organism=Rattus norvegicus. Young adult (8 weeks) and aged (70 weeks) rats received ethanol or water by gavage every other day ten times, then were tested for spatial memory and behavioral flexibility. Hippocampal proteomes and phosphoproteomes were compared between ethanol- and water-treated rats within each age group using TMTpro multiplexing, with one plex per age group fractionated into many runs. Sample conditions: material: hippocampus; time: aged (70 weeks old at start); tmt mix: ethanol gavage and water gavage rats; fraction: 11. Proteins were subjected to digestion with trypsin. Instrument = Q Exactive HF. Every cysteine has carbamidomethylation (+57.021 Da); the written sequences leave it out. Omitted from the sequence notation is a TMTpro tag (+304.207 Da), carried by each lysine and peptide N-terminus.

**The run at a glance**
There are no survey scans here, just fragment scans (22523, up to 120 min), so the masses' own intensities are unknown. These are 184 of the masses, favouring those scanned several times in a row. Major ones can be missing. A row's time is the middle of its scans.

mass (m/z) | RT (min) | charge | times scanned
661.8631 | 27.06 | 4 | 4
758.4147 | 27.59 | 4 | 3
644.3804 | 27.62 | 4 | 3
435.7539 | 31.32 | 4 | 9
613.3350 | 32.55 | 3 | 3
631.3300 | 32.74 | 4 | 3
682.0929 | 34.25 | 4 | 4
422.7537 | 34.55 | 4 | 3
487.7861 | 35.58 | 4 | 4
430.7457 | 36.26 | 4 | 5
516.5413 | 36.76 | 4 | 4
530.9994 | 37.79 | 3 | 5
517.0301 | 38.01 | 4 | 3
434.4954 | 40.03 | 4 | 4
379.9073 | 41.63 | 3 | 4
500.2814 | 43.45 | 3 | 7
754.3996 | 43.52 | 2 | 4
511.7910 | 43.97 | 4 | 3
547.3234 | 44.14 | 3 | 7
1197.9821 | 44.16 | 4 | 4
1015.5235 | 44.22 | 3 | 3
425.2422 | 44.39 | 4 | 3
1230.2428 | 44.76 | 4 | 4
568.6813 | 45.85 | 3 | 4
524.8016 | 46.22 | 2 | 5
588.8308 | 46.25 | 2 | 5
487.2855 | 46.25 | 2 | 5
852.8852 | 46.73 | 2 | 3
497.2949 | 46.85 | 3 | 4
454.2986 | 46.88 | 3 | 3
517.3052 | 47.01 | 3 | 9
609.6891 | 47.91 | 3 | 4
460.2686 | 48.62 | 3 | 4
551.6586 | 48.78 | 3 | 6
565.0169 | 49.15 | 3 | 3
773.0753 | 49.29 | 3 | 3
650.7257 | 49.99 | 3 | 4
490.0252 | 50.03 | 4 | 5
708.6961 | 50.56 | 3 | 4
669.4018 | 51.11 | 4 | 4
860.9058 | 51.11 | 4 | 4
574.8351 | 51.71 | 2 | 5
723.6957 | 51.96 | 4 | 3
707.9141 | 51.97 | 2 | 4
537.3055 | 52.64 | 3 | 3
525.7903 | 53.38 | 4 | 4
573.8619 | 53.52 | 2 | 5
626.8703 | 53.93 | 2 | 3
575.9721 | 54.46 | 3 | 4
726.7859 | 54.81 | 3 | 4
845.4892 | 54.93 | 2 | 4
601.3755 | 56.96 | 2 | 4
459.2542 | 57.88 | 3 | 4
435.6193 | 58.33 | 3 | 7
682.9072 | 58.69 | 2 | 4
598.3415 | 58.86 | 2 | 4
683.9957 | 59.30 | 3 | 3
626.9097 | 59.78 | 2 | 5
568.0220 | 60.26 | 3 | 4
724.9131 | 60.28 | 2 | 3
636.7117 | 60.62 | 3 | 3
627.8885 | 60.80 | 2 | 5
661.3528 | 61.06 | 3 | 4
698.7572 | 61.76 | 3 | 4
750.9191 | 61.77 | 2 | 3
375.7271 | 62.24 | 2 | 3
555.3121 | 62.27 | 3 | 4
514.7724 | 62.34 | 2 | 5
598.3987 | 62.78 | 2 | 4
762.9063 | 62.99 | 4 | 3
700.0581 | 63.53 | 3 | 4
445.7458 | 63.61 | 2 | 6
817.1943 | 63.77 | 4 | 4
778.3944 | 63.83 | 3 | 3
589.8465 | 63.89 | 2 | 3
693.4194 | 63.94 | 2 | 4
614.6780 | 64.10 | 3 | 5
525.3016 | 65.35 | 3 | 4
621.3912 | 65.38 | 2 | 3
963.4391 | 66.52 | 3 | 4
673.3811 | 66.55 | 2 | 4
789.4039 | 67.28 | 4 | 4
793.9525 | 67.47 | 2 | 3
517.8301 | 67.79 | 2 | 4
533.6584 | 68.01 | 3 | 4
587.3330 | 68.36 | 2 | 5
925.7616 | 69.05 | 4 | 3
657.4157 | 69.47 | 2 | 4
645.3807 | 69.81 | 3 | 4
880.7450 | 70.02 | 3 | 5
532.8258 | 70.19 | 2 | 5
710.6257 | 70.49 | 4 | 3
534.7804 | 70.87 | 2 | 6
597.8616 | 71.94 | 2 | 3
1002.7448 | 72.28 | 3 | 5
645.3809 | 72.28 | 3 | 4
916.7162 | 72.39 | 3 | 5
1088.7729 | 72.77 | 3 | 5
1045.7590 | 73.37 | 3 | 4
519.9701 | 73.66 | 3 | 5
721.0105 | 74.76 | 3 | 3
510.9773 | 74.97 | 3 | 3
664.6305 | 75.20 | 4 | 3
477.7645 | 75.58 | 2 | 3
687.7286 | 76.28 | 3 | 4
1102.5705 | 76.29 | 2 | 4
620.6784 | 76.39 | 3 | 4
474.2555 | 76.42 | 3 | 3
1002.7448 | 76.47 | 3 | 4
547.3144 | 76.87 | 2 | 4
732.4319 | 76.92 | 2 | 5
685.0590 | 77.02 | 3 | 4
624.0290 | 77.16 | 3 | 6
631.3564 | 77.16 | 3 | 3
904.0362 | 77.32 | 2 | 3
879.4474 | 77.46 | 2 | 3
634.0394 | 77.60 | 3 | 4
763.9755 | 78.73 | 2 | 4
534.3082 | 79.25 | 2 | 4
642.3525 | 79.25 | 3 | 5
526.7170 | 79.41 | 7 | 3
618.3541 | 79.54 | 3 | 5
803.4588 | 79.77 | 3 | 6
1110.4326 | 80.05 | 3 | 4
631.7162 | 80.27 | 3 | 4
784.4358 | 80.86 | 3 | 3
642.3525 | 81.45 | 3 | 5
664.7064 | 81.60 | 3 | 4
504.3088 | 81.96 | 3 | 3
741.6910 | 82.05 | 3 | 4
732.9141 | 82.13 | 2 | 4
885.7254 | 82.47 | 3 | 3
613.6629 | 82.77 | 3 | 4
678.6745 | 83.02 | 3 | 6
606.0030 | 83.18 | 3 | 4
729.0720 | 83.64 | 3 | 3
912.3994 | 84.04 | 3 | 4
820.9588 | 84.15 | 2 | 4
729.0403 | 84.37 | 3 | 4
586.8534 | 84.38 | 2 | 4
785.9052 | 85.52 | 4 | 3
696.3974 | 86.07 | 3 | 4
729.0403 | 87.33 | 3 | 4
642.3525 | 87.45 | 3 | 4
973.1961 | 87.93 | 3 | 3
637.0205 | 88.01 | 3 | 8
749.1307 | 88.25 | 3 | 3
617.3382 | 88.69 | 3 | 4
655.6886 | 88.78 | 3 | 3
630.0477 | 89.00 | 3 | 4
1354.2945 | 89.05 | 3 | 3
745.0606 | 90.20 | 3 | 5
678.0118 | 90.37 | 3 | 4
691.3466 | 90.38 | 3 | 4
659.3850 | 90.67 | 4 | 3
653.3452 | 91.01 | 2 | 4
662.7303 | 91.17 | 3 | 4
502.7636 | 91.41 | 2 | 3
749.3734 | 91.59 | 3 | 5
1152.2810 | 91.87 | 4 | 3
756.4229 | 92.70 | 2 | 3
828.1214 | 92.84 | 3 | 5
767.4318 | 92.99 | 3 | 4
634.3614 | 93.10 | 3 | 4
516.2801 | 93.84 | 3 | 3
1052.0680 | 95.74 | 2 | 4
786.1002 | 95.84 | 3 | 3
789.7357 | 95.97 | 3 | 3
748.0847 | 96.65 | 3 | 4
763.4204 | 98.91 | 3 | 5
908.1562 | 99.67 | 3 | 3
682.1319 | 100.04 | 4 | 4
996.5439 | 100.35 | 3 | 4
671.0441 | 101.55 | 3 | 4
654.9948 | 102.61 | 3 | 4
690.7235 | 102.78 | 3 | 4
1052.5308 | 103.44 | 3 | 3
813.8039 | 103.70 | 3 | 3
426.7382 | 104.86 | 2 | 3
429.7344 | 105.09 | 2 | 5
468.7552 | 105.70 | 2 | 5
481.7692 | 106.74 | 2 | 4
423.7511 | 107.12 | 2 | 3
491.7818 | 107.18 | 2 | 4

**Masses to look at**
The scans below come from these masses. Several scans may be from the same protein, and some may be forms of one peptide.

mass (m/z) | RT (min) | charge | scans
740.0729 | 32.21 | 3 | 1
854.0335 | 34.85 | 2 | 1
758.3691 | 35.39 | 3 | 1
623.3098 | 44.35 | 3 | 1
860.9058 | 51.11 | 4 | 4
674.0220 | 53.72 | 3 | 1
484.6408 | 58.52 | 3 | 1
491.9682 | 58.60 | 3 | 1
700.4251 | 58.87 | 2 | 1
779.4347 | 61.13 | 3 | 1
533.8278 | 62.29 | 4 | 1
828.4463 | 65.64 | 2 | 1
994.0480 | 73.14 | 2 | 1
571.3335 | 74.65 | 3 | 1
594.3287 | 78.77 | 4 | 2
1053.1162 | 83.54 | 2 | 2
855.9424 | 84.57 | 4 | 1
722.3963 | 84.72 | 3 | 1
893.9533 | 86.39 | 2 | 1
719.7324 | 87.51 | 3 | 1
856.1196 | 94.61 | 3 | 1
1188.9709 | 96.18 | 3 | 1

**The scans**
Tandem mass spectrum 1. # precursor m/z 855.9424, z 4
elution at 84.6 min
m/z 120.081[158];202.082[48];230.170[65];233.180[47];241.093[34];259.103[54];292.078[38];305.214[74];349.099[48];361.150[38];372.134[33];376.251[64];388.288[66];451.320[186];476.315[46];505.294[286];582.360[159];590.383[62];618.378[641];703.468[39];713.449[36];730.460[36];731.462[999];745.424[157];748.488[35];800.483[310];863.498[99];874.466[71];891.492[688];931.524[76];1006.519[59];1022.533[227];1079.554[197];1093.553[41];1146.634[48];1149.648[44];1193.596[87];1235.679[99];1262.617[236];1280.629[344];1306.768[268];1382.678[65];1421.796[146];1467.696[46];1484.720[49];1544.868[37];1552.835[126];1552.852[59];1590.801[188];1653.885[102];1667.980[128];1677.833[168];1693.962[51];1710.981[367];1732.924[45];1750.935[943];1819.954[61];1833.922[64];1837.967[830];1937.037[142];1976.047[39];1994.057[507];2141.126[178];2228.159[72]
Peaks accounted for: 731.462 = b4, 1750.935 = y9, 1837.967 = y10, 891.492 = b5, 618.378 = b3, 1994.057 = y12, 1280.629 = b9, 505.294 = b2, 1306.768 = y5, 1262.617 = b9-18, 1022.533 = b6, 1079.554 = b7, 451.320 = y1, 2141.126 = y13, 582.360 = y2, 120.081 = immonium F, 745.424 = y3, 1421.796 = y6, 1937.037 = y11, 1552.835 = y7, 1653.885 = y8, 863.498 = a5, 1193.596 = b8, 305.214 = whole tag, 2228.159 = y14, 874.466 = y4, 376.251 = b1, 590.383 = a3, 1819.954 = y10-18, 1006.519 = int PTMDKE, 259.103 = int GNS, 1484.720 = b11, 202.082 = int NS, 349.099 = int CMG, 1467.696 = b11-17, 1732.924 = y9-18, 1976.047 = y12-18, 703.468 = a4, 292.078 = int CM, 713.449 = b4-18, 241.093 = int GNS-18
Leading candidate: AEILCMGNSFGVSPTMDKEYMK (99%)
Protein: Rap guanine nucleotide exchange factor 2 (Rapgef2, F1M386)

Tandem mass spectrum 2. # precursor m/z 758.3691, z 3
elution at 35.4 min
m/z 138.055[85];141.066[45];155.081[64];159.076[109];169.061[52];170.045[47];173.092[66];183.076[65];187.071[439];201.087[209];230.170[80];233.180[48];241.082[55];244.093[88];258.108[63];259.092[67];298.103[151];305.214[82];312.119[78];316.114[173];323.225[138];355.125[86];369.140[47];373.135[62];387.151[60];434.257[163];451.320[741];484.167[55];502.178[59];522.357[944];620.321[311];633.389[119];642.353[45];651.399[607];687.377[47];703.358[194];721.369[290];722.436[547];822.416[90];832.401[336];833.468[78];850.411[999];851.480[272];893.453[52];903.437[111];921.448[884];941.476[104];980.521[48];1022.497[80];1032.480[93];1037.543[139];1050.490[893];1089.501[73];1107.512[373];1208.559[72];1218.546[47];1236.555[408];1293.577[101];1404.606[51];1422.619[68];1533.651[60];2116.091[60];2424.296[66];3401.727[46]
Peaks accounted for: 850.411 = b5, 522.357 = y2, 1050.490 = b7, 921.448 = b6, 451.320 = y1, 651.399 = y3, 722.436 = y4, 187.071 = int GE, 1236.555 = b9, 1107.512 = b8, 832.401 = b5-18, 620.321 = b3, 721.369 = b4, 851.480 = y5, 201.087 = int EA, 703.358 = b4-18, 316.114 = int EGE, 434.257 = b1, 298.103 = int EGE-18, 1037.543 = y7, 633.389 = y3-18, 903.437 = b6-18, 159.076 = int GE-28, 1293.577 = b10, 1032.480 = b7-18, 822.416 = a5, 244.093 = int GEG, 305.214 = whole tag, 1022.497 = a7, 833.468 = y5-18, 1089.501 = b8-18, 1208.559 = a9, 1422.619 = b11, 259.092 = int EE, 173.092 = int EA-28, 183.076 = int EA-18, 258.108 = int AEG, 373.135 = int EGEG, 387.151 = int EAEG, 1533.651 = b12-18, 241.082 = int EE-18, 169.061 = int GE-18, 893.453 = a6, 1404.606 = b11-18, 980.521 = y6, 1218.546 = b9-18
Leading candidate: EGETEAEGEGEEAEAK (99%)
Protein: Neurofilament medium polypeptide (Nefm, P12839)

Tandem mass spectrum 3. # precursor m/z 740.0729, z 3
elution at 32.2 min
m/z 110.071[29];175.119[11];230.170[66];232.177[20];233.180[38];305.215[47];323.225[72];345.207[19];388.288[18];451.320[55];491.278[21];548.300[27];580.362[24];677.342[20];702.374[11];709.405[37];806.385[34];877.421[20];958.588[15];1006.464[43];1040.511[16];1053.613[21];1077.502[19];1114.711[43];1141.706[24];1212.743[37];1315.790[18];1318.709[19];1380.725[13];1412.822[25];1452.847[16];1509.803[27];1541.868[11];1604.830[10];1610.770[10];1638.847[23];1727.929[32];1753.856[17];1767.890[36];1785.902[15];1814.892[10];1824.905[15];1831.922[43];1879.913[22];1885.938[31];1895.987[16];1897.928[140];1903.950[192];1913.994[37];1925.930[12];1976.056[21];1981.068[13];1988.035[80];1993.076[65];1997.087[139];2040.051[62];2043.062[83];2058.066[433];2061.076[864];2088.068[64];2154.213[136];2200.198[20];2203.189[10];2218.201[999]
Peaks accounted for: 2218.201 = precursor, 451.320 = y1, 305.215 = whole tag, 1006.464 = b7, 1212.743 = y5, 709.405 = y3, 1767.890 = b11, 806.385 = b5, 1727.929 = y10, 1509.803 = b9, 548.300 = b3, 1412.822 = y7, 580.362 = y2, 1141.706 = y4, 1638.847 = b10, 491.278 = b2, 677.342 = b4, 877.421 = b6, 1077.502 = b8, 1541.868 = y8
Leading candidate: GEGEEAEAKEEK (90%)
Protein: Neurofilament medium polypeptide (Nefm, P12839)

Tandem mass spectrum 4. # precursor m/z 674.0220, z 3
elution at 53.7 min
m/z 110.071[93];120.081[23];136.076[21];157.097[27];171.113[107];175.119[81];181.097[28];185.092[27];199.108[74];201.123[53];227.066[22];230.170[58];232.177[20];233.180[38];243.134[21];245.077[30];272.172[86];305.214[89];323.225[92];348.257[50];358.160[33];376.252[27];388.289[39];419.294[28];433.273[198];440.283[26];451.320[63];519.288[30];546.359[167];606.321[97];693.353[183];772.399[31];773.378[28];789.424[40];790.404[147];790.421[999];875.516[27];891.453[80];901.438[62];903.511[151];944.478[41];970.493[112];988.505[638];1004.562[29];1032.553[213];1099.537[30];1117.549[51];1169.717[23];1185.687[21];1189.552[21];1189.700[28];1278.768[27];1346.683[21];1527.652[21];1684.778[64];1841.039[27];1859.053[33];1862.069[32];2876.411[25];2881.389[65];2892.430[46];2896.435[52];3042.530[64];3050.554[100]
Peaks accounted for: 790.421 = b4, 988.505 = y10, 1032.553 = b6, 433.273 = b1, 693.353 = y7, 546.359 = b2, 903.511 = b5, 790.404 = y8, 970.493 = y10-18, 171.113 = int AV, 606.321 = y6, 305.214 = whole tag, 175.119 = y1, 891.453 = y9, 199.108 = int PT, 1117.549 = y11, 358.160 = int LED, 772.399 = y8-18, 519.288 = y5, 1099.537 = y11-18, 245.077 = int ED, 1004.562 = a6, 773.378 = y8-17, 181.097 = int PT-18, 157.097 = int PS-28, 875.516 = a5, 185.092 = int PS, 227.066 = int ED-18, 243.134 = int LE
Leading candidate: QLEDIEPTPSSSSAVR (99%)
Protein: WD repeat-containing protein 70 (Wdr70, Q5EB92)

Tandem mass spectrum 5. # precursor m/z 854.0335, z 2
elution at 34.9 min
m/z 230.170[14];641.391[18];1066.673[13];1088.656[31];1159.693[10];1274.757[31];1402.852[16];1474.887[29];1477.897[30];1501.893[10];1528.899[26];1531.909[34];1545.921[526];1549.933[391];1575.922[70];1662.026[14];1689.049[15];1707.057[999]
Peaks accounted for: 1707.057 = precursor, 1088.656 = b4, 1159.693 = b5
Leading candidate: TKVEAPK and a sodium ion in place of a proton (+21.982 Da), position not fixed by the fragments (40%); else none of these (60%)
Protein: Neurofilament medium polypeptide (Nefm, P12839), if the peptide is right

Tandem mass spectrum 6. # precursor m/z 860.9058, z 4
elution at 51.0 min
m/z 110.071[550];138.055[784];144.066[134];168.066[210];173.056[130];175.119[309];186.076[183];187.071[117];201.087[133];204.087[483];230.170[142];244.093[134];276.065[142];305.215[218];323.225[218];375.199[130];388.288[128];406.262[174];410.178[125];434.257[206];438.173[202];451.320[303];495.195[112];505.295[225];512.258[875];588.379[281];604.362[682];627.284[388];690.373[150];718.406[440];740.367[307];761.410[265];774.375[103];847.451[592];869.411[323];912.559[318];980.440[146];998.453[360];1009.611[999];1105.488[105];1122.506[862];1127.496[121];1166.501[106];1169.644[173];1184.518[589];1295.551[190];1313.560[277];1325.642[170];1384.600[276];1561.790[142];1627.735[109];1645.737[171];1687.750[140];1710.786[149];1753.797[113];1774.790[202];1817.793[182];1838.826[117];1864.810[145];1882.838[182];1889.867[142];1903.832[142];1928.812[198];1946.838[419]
Peaks accounted for: 1009.611 = y6, 1122.506 = b7, 604.362 = b3, 847.451 = b5, 110.071 = immonium H, 718.406 = b4, 912.559 = y5, 451.320 = y1, 588.379 = y2, 505.295 = b2, 305.215 = whole tag, 434.257 = b1, 406.262 = a1, 1169.644 = y7, 1105.488 = b7-17
Leading candidate: EAVNECDIAETCTGDSSQCPPNLHK (90%)
Protein: ADAM metallopeptidase domain 11 (Adam11, D4A6U1)

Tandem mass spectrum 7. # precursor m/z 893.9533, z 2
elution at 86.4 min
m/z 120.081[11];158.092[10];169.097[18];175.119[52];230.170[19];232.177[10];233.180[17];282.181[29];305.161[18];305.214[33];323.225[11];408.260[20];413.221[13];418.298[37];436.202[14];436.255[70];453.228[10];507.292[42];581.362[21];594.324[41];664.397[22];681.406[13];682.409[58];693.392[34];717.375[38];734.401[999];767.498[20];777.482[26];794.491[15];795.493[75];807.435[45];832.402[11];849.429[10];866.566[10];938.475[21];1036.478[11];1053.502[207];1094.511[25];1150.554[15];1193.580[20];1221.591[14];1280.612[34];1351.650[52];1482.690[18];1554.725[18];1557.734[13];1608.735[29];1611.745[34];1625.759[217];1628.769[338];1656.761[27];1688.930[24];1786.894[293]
Peaks accounted for: 734.401 = y6, 1786.894 = precursor, 1053.502 = b7, 436.255 = b1, 1351.650 = y12, 175.119 = y1, 807.435 = b5, 507.292 = b2, 594.324 = b3, 717.375 = y6-17, 693.392 = b4, 1280.612 = y11, 305.214 = whole tag, 282.181 = int PAL, 1094.511 = y9, 938.475 = b6, 1193.580 = y10, 408.260 = a1, 169.097 = int PA, 305.161 = y2-17, 1150.554 = b8, 436.202 = y3-17, 1221.591 = b9, 413.221 = int PALM, 1036.478 = b7-17, 120.081 = immonium F, 832.402 = y7-17, 453.228 = y3, 849.429 = y7, 158.092 = y1-17
Leading candidate: MASVNMDPALMFR (99%)
Protein: Rap guanine nucleotide exchange factor 2 (Rapgef2, F1M386)

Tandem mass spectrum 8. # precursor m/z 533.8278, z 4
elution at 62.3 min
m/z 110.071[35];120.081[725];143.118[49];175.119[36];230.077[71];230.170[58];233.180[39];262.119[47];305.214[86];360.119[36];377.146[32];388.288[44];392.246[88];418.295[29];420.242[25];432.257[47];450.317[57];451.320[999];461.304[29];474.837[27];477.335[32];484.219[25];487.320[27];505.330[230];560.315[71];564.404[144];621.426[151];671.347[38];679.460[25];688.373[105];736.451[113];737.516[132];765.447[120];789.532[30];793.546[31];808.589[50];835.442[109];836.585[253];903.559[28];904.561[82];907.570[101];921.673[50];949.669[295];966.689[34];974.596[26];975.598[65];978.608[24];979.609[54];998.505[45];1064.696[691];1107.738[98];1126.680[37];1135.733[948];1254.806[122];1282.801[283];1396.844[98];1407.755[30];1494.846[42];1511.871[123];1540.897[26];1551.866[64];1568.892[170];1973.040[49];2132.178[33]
Peaks accounted for: 451.320 = y1, 120.081 = immonium F, 949.669 = b3, 836.585 = b2, 1568.892 = b9, 621.426 = y3, 564.404 = y2, 737.516 = b1, 1511.871 = b8, 736.451 = y4, 1396.844 = b7, 305.214 = whole tag, 1551.866 = b9-17, 921.673 = a3, 808.589 = a2, 1494.846 = b8-17, 1540.897 = a9
Leading candidate: KVINAFDDGLK (99%)
Protein: Globin a1 (Hbb-b1, Q62669)

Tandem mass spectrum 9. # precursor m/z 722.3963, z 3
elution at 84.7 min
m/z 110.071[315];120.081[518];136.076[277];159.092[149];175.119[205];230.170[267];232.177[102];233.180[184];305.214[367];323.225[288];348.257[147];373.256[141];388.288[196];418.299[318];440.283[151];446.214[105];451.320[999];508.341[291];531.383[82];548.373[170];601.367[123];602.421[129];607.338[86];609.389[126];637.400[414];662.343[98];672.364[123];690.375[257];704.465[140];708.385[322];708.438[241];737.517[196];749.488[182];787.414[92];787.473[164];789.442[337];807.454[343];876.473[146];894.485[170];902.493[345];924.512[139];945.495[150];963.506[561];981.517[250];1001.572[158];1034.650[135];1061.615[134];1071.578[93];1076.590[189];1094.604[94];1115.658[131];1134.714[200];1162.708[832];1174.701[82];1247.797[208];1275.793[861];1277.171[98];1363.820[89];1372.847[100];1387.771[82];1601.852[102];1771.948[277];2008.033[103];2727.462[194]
Peaks accounted for: 451.320 = y1, 963.506 = b7-18, 120.081 = immonium F, 637.400 = y2, 305.214 = whole tag, 807.454 = b5, 789.442 = b5-18, 708.385 = b4, 690.375 = b4-18, 981.517 = b7, 708.438 = y3, 1076.590 = b8-18, 894.485 = b6, 159.092 = immonium W, 876.473 = b6-18, 924.512 = y5, 1094.604 = b8, 1071.578 = y6, 607.338 = b3
Leading candidate: SQSTVSSIFSEAWK (99%)
Protein: Ras association (RalGDS/AF-6) and pleckstrin homology domains 1 (Raph1, A0A8I6A272)

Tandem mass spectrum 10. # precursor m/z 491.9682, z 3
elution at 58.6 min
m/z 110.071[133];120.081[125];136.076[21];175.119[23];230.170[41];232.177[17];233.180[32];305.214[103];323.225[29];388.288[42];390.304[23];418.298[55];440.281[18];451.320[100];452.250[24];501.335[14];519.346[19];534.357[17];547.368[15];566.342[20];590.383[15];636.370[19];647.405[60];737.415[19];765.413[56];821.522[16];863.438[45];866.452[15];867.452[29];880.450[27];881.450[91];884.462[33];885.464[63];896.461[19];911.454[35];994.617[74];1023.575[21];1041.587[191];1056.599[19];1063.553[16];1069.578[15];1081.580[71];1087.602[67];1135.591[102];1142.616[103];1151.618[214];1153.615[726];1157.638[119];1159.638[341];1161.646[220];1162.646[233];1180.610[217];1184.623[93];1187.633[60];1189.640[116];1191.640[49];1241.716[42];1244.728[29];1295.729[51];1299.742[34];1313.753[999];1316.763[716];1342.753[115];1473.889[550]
Peaks accounted for: no ion series assigned
Leading candidate: no peptide assigned

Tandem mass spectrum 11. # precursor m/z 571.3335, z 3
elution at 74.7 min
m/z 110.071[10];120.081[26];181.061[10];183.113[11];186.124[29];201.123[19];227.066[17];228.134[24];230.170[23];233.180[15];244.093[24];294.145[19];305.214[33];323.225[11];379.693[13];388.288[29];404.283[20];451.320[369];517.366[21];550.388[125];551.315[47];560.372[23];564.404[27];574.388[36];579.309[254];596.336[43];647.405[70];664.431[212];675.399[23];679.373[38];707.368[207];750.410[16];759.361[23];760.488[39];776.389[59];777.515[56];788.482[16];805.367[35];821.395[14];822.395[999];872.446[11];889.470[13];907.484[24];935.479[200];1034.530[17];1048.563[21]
Peaks accounted for: 822.395 = b4, 451.320 = y1, 579.309 = b2, 664.431 = y3, 707.368 = b3, 935.479 = b5, 550.388 = y2, 647.405 = y3-17, 777.515 = y4, 551.315 = a2, 760.488 = y4-17, 679.373 = a3, 805.367 = b4-17, 305.214 = whole tag, 228.134 = int LN, 244.093 = int QD, 907.484 = a5, 1048.563 = b6
Leading candidate: E[-18.0106]YQDLLNVK (90%)
Protein: Neurofilament medium polypeptide (Nefm, P12839) (or a close relative)

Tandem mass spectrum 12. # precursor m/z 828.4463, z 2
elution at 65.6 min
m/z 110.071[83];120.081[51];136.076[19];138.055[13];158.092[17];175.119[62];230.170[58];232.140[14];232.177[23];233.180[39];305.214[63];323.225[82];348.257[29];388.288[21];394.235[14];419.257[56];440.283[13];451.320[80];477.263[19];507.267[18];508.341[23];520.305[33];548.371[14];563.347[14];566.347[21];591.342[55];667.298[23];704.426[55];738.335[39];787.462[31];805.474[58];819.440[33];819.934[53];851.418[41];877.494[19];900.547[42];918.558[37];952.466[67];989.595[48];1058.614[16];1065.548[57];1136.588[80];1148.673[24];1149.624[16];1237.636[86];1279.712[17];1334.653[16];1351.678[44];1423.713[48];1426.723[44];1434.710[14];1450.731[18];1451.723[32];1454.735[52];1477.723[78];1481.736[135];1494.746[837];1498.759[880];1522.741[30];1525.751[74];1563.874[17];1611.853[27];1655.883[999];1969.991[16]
Peaks accounted for: 1655.883 = precursor, 1237.636 = y11, 1136.588 = y10, 952.466 = y8, 305.214 = whole tag, 175.119 = y1, 805.474 = b5, 1065.548 = y9, 419.257 = b1, 591.342 = b3, 704.426 = b4, 819.934 = precursor-17^2, 120.081 = immonium F, 989.595 = b7, 900.547 = b6-18, 851.418 = y7, 738.335 = y6, 918.558 = b6, 819.440 = precursor-18^2, 520.305 = b2, 787.462 = b5-18, 667.298 = y5, 507.267 = y4, 158.092 = y1-17, 1149.624 = b8, 232.140 = y2, 563.347 = a3
Leading candidate: NTALTLACFQGR (99%)
Protein: Ankyrin repeat domain-containing protein 17 (Ankrd17, A0A8I6AAR9)

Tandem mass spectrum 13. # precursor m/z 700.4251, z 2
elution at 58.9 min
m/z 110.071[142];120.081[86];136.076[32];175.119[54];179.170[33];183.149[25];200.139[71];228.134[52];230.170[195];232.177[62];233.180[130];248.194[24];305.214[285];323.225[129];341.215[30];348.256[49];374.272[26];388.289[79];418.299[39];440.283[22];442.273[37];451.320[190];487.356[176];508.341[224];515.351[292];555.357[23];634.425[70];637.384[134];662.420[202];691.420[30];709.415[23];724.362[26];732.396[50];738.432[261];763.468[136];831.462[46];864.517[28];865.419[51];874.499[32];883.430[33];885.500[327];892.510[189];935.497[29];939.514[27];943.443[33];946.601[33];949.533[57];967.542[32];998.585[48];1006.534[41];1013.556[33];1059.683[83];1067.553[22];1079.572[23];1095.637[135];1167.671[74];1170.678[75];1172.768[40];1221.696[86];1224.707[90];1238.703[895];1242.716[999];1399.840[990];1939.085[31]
Peaks accounted for: 1399.840 = precursor, 885.500 = y5, 515.351 = b2, 305.214 = whole tag, 738.432 = y4, 508.341 = y2, 662.420 = b3, 451.320 = y1, 892.510 = b5, 487.356 = a2, 763.468 = b4, 637.384 = y3, 120.081 = immonium F, 634.425 = a3, 949.533 = b6, 998.585 = y6, 874.499 = b5-18, 691.420 = precursor-18^2, 864.517 = a5, 374.272 = a1
Leading candidate: PIFTEGK (99%)
Protein: Pyruvate dehydrogenase phosphatase regulatory subunit, mitochondrial (Pdpr, A0A8I5ZQQ3)

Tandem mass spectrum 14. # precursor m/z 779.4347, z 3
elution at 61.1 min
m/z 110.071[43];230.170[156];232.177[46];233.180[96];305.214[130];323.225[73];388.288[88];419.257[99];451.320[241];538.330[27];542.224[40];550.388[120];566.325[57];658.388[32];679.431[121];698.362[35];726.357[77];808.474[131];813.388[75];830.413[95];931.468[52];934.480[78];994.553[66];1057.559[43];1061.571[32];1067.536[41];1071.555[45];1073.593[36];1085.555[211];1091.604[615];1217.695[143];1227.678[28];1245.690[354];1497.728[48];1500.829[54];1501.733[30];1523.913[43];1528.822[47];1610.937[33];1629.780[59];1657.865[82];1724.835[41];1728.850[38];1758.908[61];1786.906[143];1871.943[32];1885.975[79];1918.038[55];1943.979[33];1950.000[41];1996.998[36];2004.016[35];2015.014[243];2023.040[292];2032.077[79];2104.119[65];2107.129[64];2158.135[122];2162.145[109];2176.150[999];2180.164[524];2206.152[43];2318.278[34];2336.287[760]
Peaks accounted for: 2336.287 = precursor, 1091.604 = y6, 1245.690 = b5, 451.320 = y1, 1217.695 = a5, 1786.906 = b9, 808.474 = y4, 305.214 = whole tag, 679.431 = y3, 550.388 = y2, 419.257 = b1, 1657.865 = b8, 1885.975 = b10, 934.480 = b10-18^2, 726.357 = b3, 813.388 = b4, 994.553 = y5, 1758.908 = a9, 566.325 = b2, 1918.038 = y10, 1500.829 = a7, 1528.822 = b7, 1523.913 = y7, 542.224 = int PWEE, 1073.593 = y6-18, 698.362 = a3, 1610.937 = y8, 1227.678 = b5-18, 538.330 = a2
Leading candidate: NFCSKPWEEVK (99%)
Protein: Ectonucleoside triphosphate diphosphohydrolase 1 (Entpd1, P97687)

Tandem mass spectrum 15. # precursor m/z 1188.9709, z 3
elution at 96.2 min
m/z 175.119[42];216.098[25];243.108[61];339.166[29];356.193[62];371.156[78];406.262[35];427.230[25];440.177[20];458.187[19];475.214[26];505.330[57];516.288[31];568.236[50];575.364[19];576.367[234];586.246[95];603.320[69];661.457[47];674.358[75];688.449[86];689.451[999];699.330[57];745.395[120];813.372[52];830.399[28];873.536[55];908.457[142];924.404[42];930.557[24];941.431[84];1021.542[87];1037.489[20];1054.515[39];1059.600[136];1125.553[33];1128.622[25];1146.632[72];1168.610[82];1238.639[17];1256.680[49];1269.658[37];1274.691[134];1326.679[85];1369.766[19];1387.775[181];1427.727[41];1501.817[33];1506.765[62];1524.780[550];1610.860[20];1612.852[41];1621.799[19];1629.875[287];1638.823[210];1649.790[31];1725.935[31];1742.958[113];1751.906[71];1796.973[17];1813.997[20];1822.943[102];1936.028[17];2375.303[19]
Peaks accounted for: 689.451 = b4, 1524.780 = y15, 1629.875 = b13, 576.367 = b3, 1638.823 = y16, 1387.775 = b11, 908.457 = y9, 1059.600 = b8, 1274.691 = b10, 745.395 = y8, 1742.958 = b14, 1822.943 = y18, 586.246 = int PSGESQ, 1021.542 = y10, 1326.679 = y13, 1168.610 = y11, 371.156 = int PSGE, 674.358 = y7, 1146.632 = b9, 1751.906 = y17, 603.320 = y6, 356.193 = int QIN, 1506.765 = y15-18, 243.108 = int NQ, 505.330 = b2, 873.536 = b6, 1256.680 = b10-18, 661.457 = a4, 175.119 = y1, 1427.727 = y14, 1612.852 = b13-17, 1269.658 = y12, 406.262 = b1, 1501.817 = b12, 516.288 = y5, 1725.935 = b14-17, 427.230 = int NQIA, 216.098 = int SQ, 1128.622 = b9-18, 930.557 = b7, 1813.997 = b15, 458.187 = int PSGES, 1621.799 = y16-17, 1369.766 = b11-18, 1796.973 = b15-17, 1936.028 = y19
Leading candidate: TVAIPSGESQINQIALNPTGTFLYAASGNAVR (99%)
Protein: Kinesin family member 21A (Kif21a, D4A1V5)

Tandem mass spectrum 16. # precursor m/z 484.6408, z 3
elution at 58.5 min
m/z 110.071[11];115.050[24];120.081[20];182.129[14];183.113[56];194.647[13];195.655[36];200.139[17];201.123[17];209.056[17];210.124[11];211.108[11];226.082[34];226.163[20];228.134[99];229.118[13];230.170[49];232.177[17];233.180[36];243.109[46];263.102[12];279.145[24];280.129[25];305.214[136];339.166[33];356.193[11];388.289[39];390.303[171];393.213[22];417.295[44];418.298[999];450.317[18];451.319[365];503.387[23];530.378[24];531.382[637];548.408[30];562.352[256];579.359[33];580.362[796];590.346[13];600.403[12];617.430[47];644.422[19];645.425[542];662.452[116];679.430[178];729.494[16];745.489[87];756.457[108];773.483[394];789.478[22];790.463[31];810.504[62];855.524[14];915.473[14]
Peaks accounted for: 418.298 = b1, 580.362 = y2, 531.382 = b2, 645.425 = b3, 773.483 = b4, 451.319 = y1, 562.352 = y2-18, 679.430 = y3, 390.303 = a1, 305.214 = whole tag, 756.457 = b4-17, 228.134 = int LN, 745.489 = a4, 617.430 = a3, 243.109 = int NQ, 790.463 = y4-17, 503.387 = a2, 789.478 = y4-18, 226.163 = y1^2, 200.139 = int LN-28, 201.123 = int VE-28, 855.524 = b5-17, 229.118 = int VE, 211.108 = int VE-18, 356.193 = int LNQ
Leading candidate: ILNQVEK (99%)
Protein: Rap guanine nucleotide exchange factor 2 (Rapgef2, F1M386)

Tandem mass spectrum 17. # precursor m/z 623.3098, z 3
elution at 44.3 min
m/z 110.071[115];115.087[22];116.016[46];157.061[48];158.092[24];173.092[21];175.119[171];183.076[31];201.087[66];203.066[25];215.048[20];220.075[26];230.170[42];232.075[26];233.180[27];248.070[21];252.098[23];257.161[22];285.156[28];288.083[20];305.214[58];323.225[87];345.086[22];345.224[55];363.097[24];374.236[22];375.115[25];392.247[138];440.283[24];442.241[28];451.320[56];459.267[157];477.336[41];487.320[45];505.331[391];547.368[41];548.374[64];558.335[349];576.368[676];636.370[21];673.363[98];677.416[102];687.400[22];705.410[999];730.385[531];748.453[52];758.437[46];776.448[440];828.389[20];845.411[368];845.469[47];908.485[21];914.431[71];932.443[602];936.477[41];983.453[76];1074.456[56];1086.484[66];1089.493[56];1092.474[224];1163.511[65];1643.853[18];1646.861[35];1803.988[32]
Peaks accounted for: 705.410 = b4, 576.368 = b3, 932.443 = y9, 730.385 = y7, 776.448 = b5, 505.331 = b2, 845.411 = y8, 558.335 = y5, 1092.474 = y10, 175.119 = y1, 459.267 = y4, 392.247 = b1, 677.416 = a4, 673.363 = y6, 914.431 = y9-18, 201.087 = int AE, 1163.511 = y11, 548.374 = a3, 305.214 = whole tag, 1074.456 = y10-18, 345.224 = y3, 748.453 = a5, 758.437 = b5-18, 487.320 = b2-18, 477.336 = a2, 936.477 = b6, 183.076 = int AE-18, 285.156 = int VNA, 442.241 = y4-17, 220.075 = int CS-28, 232.075 = int AC, 203.066 = int SD, 375.115 = int SDGD, 363.097 = int CSD, 158.092 = y1-17, 257.161 = y2-17, 345.086 = int CSD-18, 687.400 = b4-18, 173.092 = int AE-28, 908.485 = a6, 248.070 = int CS, 828.389 = y8-17, 288.083 = int DGD
Leading candidate: SLAEACSDGDVNAVR (99%)
Protein: a variant or close relative of Ankyrin repeat domain-containing protein 17 (Ankrd17, A0A8I6AAR9)

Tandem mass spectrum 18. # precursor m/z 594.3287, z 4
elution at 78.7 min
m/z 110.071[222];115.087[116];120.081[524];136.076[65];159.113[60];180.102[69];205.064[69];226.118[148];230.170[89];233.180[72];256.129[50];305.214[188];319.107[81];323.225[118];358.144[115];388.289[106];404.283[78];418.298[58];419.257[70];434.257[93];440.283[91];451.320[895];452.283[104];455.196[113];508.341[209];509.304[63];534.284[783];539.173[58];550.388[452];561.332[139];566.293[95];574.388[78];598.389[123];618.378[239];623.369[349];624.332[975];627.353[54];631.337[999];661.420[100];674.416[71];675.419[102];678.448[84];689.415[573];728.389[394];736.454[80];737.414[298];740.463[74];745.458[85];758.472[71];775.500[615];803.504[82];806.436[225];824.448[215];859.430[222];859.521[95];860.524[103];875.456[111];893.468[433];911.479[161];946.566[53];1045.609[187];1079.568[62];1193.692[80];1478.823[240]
Peaks accounted for: 624.332 = b3, 451.320 = y1, 775.500 = y4, 120.081 = immonium F, 550.388 = y2, 893.468 = b6-18, 737.414 = b4, 806.436 = b5-18, 824.448 = b5, 305.214 = whole tag, 911.479 = b6, 226.118 = int PQ, 452.283 = b1, 661.420 = y3-17, 678.448 = y3, 319.107 = int M[+15.9949]GN, 758.472 = y4-17, 205.064 = int M[+15.9949]G, 509.304 = b2, 1079.568 = b8-18, 946.566 = y6
Leading candidate: FGDLSSVSAIM[+15.9949]GNPQVK (99%)
Protein: Globin a1 (Hbb-b1, Q62669)
Probably mixed in: VVDALGNAIDGK [z=3] - 508.341 = y2, 618.378 = b3, 623.369 = y3, 689.415 = b4, 736.454 = y4, 859.521 = b6

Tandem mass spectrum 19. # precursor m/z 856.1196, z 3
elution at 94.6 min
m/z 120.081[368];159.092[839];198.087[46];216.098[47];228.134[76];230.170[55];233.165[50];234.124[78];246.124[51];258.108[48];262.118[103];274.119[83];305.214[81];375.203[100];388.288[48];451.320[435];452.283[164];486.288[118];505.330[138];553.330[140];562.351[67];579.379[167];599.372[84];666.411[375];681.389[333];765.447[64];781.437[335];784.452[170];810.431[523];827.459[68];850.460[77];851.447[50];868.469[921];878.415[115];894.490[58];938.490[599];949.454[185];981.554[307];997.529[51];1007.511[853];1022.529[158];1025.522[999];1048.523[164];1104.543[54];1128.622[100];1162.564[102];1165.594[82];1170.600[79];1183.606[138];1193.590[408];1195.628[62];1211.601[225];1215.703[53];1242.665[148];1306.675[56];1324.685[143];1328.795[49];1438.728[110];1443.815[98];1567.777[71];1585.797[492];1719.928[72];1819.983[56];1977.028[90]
Peaks accounted for: 1025.522 = b6, 868.469 = y5, 1007.511 = y14^2, 159.092 = immonium W, 938.490 = b5, 810.431 = b4, 1585.797 = b10, 451.320 = y1, 1193.590 = b7-18, 666.411 = y3, 120.081 = immonium F, 781.437 = y4, 681.389 = b3, 981.554 = y6, 1211.601 = b7, 579.379 = y2, 452.283 = b1, 1242.665 = y8, 1324.685 = b8, 553.330 = b2, 1183.606 = a7, 1438.728 = b9, 262.118 = int NF, 1128.622 = y7, 375.203 = int LNF, 274.119 = int SW, 305.214 = whole tag, 234.124 = int NF-28, 228.134 = int LN, 1567.777 = b10-18, 562.351 = y2-17, 1306.675 = b8-18, 997.529 = a6, 246.124 = int SW-28, 851.447 = y5-17, 258.108 = int QE, 216.098 = int QS, 198.087 = int QS-18
Leading candidate: FTQEQSWLNFISDSQK (99%)
Protein: Ectonucleoside triphosphate diphosphohydrolase 1 (Entpd1, P97687)

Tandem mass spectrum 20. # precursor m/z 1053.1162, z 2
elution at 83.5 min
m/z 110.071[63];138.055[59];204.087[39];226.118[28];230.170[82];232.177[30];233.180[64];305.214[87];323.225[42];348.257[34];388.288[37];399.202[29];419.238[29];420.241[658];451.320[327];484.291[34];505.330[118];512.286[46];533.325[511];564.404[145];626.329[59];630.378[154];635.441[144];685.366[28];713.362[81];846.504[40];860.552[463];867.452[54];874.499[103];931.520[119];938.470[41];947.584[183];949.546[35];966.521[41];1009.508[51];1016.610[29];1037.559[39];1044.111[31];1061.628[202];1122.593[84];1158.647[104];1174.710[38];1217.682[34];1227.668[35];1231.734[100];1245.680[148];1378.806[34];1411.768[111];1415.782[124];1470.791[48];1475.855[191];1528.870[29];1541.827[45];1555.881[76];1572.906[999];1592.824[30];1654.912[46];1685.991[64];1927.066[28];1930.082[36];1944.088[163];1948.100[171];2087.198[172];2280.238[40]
Peaks accounted for: 1572.906 = y12, 420.241 = b1, 533.325 = b2, 860.552 = y5, 451.320 = y1, 1061.628 = y7, 1475.855 = y11, 947.584 = y6, 630.378 = b3, 1245.680 = b9, 564.404 = y2, 635.441 = y3, 931.520 = b6, 505.330 = a2, 1158.647 = b8, 874.499 = b5, 1231.734 = y9, 305.214 = whole tag, 1555.881 = y12-17, 1685.991 = y13, 626.329 = int PPFGIN, 1470.791 = b11, 512.286 = int PPFGI, 1654.912 = b13, 1541.827 = b12, 846.504 = a5, 1174.710 = y8, 1227.668 = b9-18, 1217.682 = a9, 1378.806 = y10, 1044.111 = precursor-18^2, 399.202 = int PPFG, 226.118 = int PQ
Leading candidate: DLPPFGINSPQALK (99%)
Protein: Rap guanine nucleotide exchange factor 2 (Rapgef2, F1M386)

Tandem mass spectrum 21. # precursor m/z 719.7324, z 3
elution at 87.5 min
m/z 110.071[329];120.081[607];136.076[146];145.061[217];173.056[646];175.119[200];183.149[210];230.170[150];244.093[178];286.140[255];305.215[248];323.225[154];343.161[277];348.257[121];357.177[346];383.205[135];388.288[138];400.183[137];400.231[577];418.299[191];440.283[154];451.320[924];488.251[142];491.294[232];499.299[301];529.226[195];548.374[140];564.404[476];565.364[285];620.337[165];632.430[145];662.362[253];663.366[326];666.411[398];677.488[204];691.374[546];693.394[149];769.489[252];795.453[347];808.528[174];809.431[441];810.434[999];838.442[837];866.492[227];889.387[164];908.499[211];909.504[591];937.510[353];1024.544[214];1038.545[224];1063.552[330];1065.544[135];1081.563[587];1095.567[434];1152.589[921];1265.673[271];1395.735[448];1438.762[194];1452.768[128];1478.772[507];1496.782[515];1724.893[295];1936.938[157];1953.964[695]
Peaks accounted for: 451.320 = y1, 838.442 = b4, 120.081 = immonium F, 1081.563 = b7, 691.374 = b3, 666.411 = y3, 937.510 = b5, 795.453 = y4, 1063.552 = b7-18, 565.364 = y2, 305.215 = whole tag, 491.294 = b1, 866.492 = y5, 1024.544 = b6, 620.337 = b2
Leading candidate: WEAFVSGPLAETNK (99%)
Protein: Protein phosphatase 6, regulatory subunit 1 (Ppp6r1, A0ABK0LTU6)

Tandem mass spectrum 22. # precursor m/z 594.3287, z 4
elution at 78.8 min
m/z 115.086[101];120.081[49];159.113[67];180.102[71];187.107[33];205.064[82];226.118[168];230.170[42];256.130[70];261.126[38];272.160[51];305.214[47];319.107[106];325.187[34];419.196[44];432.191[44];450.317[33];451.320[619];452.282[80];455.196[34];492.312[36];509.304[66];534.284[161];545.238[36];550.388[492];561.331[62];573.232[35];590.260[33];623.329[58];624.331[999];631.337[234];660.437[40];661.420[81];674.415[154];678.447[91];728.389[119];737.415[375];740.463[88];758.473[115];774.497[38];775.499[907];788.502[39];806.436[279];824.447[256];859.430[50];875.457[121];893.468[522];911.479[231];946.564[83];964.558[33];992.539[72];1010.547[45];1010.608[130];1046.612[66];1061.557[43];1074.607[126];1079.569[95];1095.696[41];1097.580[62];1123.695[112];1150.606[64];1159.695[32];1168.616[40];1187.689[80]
Same precursor as scan 18 and at about the same time. Recurring here: scan 18's b4, b5, b6, y1, y2, y3, y4 and y6.
Peaks accounted for: 624.331 = b3, 775.499 = y4, 451.320 = y1, 893.468 = b6-18, 550.388 = y2, 737.415 = b4, 806.436 = b5-18, 824.447 = b5, 911.479 = b6, 226.118 = int PQ, 758.473 = y4-17, 319.107 = int M[+15.9949]GN, 1079.569 = b8-18, 678.447 = y3, 946.564 = y6, 205.064 = int M[+15.9949]G, 661.420 = y3-17, 452.282 = b1, 992.539 = b7-18, 159.113 = int SV-28, 509.304 = b2, 1150.606 = b9-18, 1097.580 = b8, 272.160 = int SAI, 120.081 = immonium F, 305.214 = whole tag, 1010.547 = b7, 432.191 = int IM[+15.9949]GN, 419.196 = int SAIM[+15.9949], 1168.616 = b9, 660.437 = y3-18, 261.126 = int IM[+15.9949], 325.187 = int PQV, 187.107 = int SV
Leading candidate: FGDLSSVSAIM[+15.9949]GNPQVK (99%)
Protein: Globin a1 (Hbb-b1, Q62669)

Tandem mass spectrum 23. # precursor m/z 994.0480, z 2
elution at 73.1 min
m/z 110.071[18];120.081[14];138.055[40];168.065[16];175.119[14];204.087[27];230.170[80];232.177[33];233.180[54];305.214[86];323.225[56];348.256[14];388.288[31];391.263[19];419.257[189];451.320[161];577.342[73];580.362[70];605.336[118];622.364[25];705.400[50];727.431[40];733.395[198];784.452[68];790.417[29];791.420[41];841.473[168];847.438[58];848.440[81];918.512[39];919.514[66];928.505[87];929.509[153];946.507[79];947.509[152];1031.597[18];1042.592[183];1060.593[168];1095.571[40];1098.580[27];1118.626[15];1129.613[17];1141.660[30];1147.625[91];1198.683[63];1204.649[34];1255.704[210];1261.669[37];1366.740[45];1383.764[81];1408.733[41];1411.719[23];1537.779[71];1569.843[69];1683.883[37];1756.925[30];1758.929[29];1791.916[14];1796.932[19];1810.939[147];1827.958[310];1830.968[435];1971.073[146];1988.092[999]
Peaks accounted for: 733.395 = b3, 419.257 = b1, 841.473 = y5, 451.320 = y1, 605.336 = b2, 928.505 = y6, 305.214 = whole tag, 946.507 = b6, 577.342 = a2, 580.362 = y2, 784.452 = y4, 847.438 = b5, 705.400 = a3, 727.431 = y3, 918.512 = a6, 790.417 = b4, 391.263 = a1, 120.081 = immonium F
Leading candidate: NWQGGVLSGGFEK (99%)
Protein: Pyruvate dehydrogenase phosphatase regulatory subunit, mitochondrial (Pdpr, A0A8I5ZQQ3)

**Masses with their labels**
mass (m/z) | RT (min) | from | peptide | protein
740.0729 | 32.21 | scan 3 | GEGEEAEAKEEK | Nefm
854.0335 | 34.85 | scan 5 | TKVEAPK with a sodium ion in place of a proton (+21.982 Da); the site is not settled (only a guess) | Nefm, if the peptide is right
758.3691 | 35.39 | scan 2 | EGETEAEGEGEEAEAK | Nefm
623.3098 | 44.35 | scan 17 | SLAEACSDGDVNAVR | a variant or close relative of Ankrd17
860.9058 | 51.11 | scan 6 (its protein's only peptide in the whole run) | EAVNECDIAETCTGDSSQCPPNLHK | Adam11 (rests on one peptide)
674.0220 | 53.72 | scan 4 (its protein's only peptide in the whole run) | QLEDIEPTPSSSSAVR | Wdr70 (rests on one peptide)
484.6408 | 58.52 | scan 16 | ILNQVEK | Rapgef2
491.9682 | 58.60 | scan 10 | unlabelled | -
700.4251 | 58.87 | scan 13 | PIFTEGK | Pdpr
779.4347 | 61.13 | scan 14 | NFCSKPWEEVK | Entpd1
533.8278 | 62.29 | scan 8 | KVINAFDDGLK | Hbb-b1
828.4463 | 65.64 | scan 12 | NTALTLACFQGR | Ankrd17
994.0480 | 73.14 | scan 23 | NWQGGVLSGGFEK | Pdpr
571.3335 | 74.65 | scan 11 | E[-18.0106]YQDLLNVK | Nefm (or a close relative)
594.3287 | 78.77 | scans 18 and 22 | FGDLSSVSAIM[+15.9949]GNPQVK | Hbb-b1
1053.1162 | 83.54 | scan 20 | DLPPFGINSPQALK | Rapgef2
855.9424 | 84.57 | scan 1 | AEILCMGNSFGVSPTMDKEYMK | Rapgef2
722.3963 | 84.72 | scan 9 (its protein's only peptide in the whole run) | SQSTVSSIFSEAWK | Raph1 (rests on one peptide)
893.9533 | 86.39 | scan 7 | MASVNMDPALMFR | Rapgef2
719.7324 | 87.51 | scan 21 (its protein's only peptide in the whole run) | WEAFVSGPLAETNK | Ppp6r1 (rests on one peptide)
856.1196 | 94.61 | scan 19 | FTQEQSWLNFISDSQK | Entpd1
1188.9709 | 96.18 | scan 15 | TVAIPSGESQINQIALNPTGTFLYAASGNAVR | Kif21a

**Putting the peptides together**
- Scans 1, 7, 16 and 20: 4 peptides of Rap guanine nucleotide exchange factor 2 (Rapgef2, F1M386). These scans cover residues 190-211, 234-240, 910-922 and 1071-1084 of its 1496 residues.
- Scans 2, 3 and 11: 3 peptides of Neurofilament medium polypeptide (Nefm, P12839). These scans cover residues 382-390 and 561-579 of its 846 residues. 1 of the peptides could also come from a close relative. Scan 5 may belong here too.
- Scans 8, 18 and 22: 2 peptides of Globin a1 (Hbb-b1, Q62669). These scans cover residues 46-62 and 67-77 of its 147 residues.
- Scans 12 and 17: 2 peptides of Ankyrin repeat domain-containing protein 17 (Ankrd17, A0A8I6AAR9) or of its close relatives.
- Scans 13 and 23: 2 peptides of Pyruvate dehydrogenase phosphatase regulatory subunit, mitochondrial (Pdpr, A0A8I5ZQQ3). These scans cover residues 344-356 and 360-366 of its 928 residues.
- Scans 14 and 19: 2 peptides of Ectonucleoside triphosphate diphosphohydrolase 1 (Entpd1, P97687). These scans cover residues 189-204 and 389-399 of its 511 residues.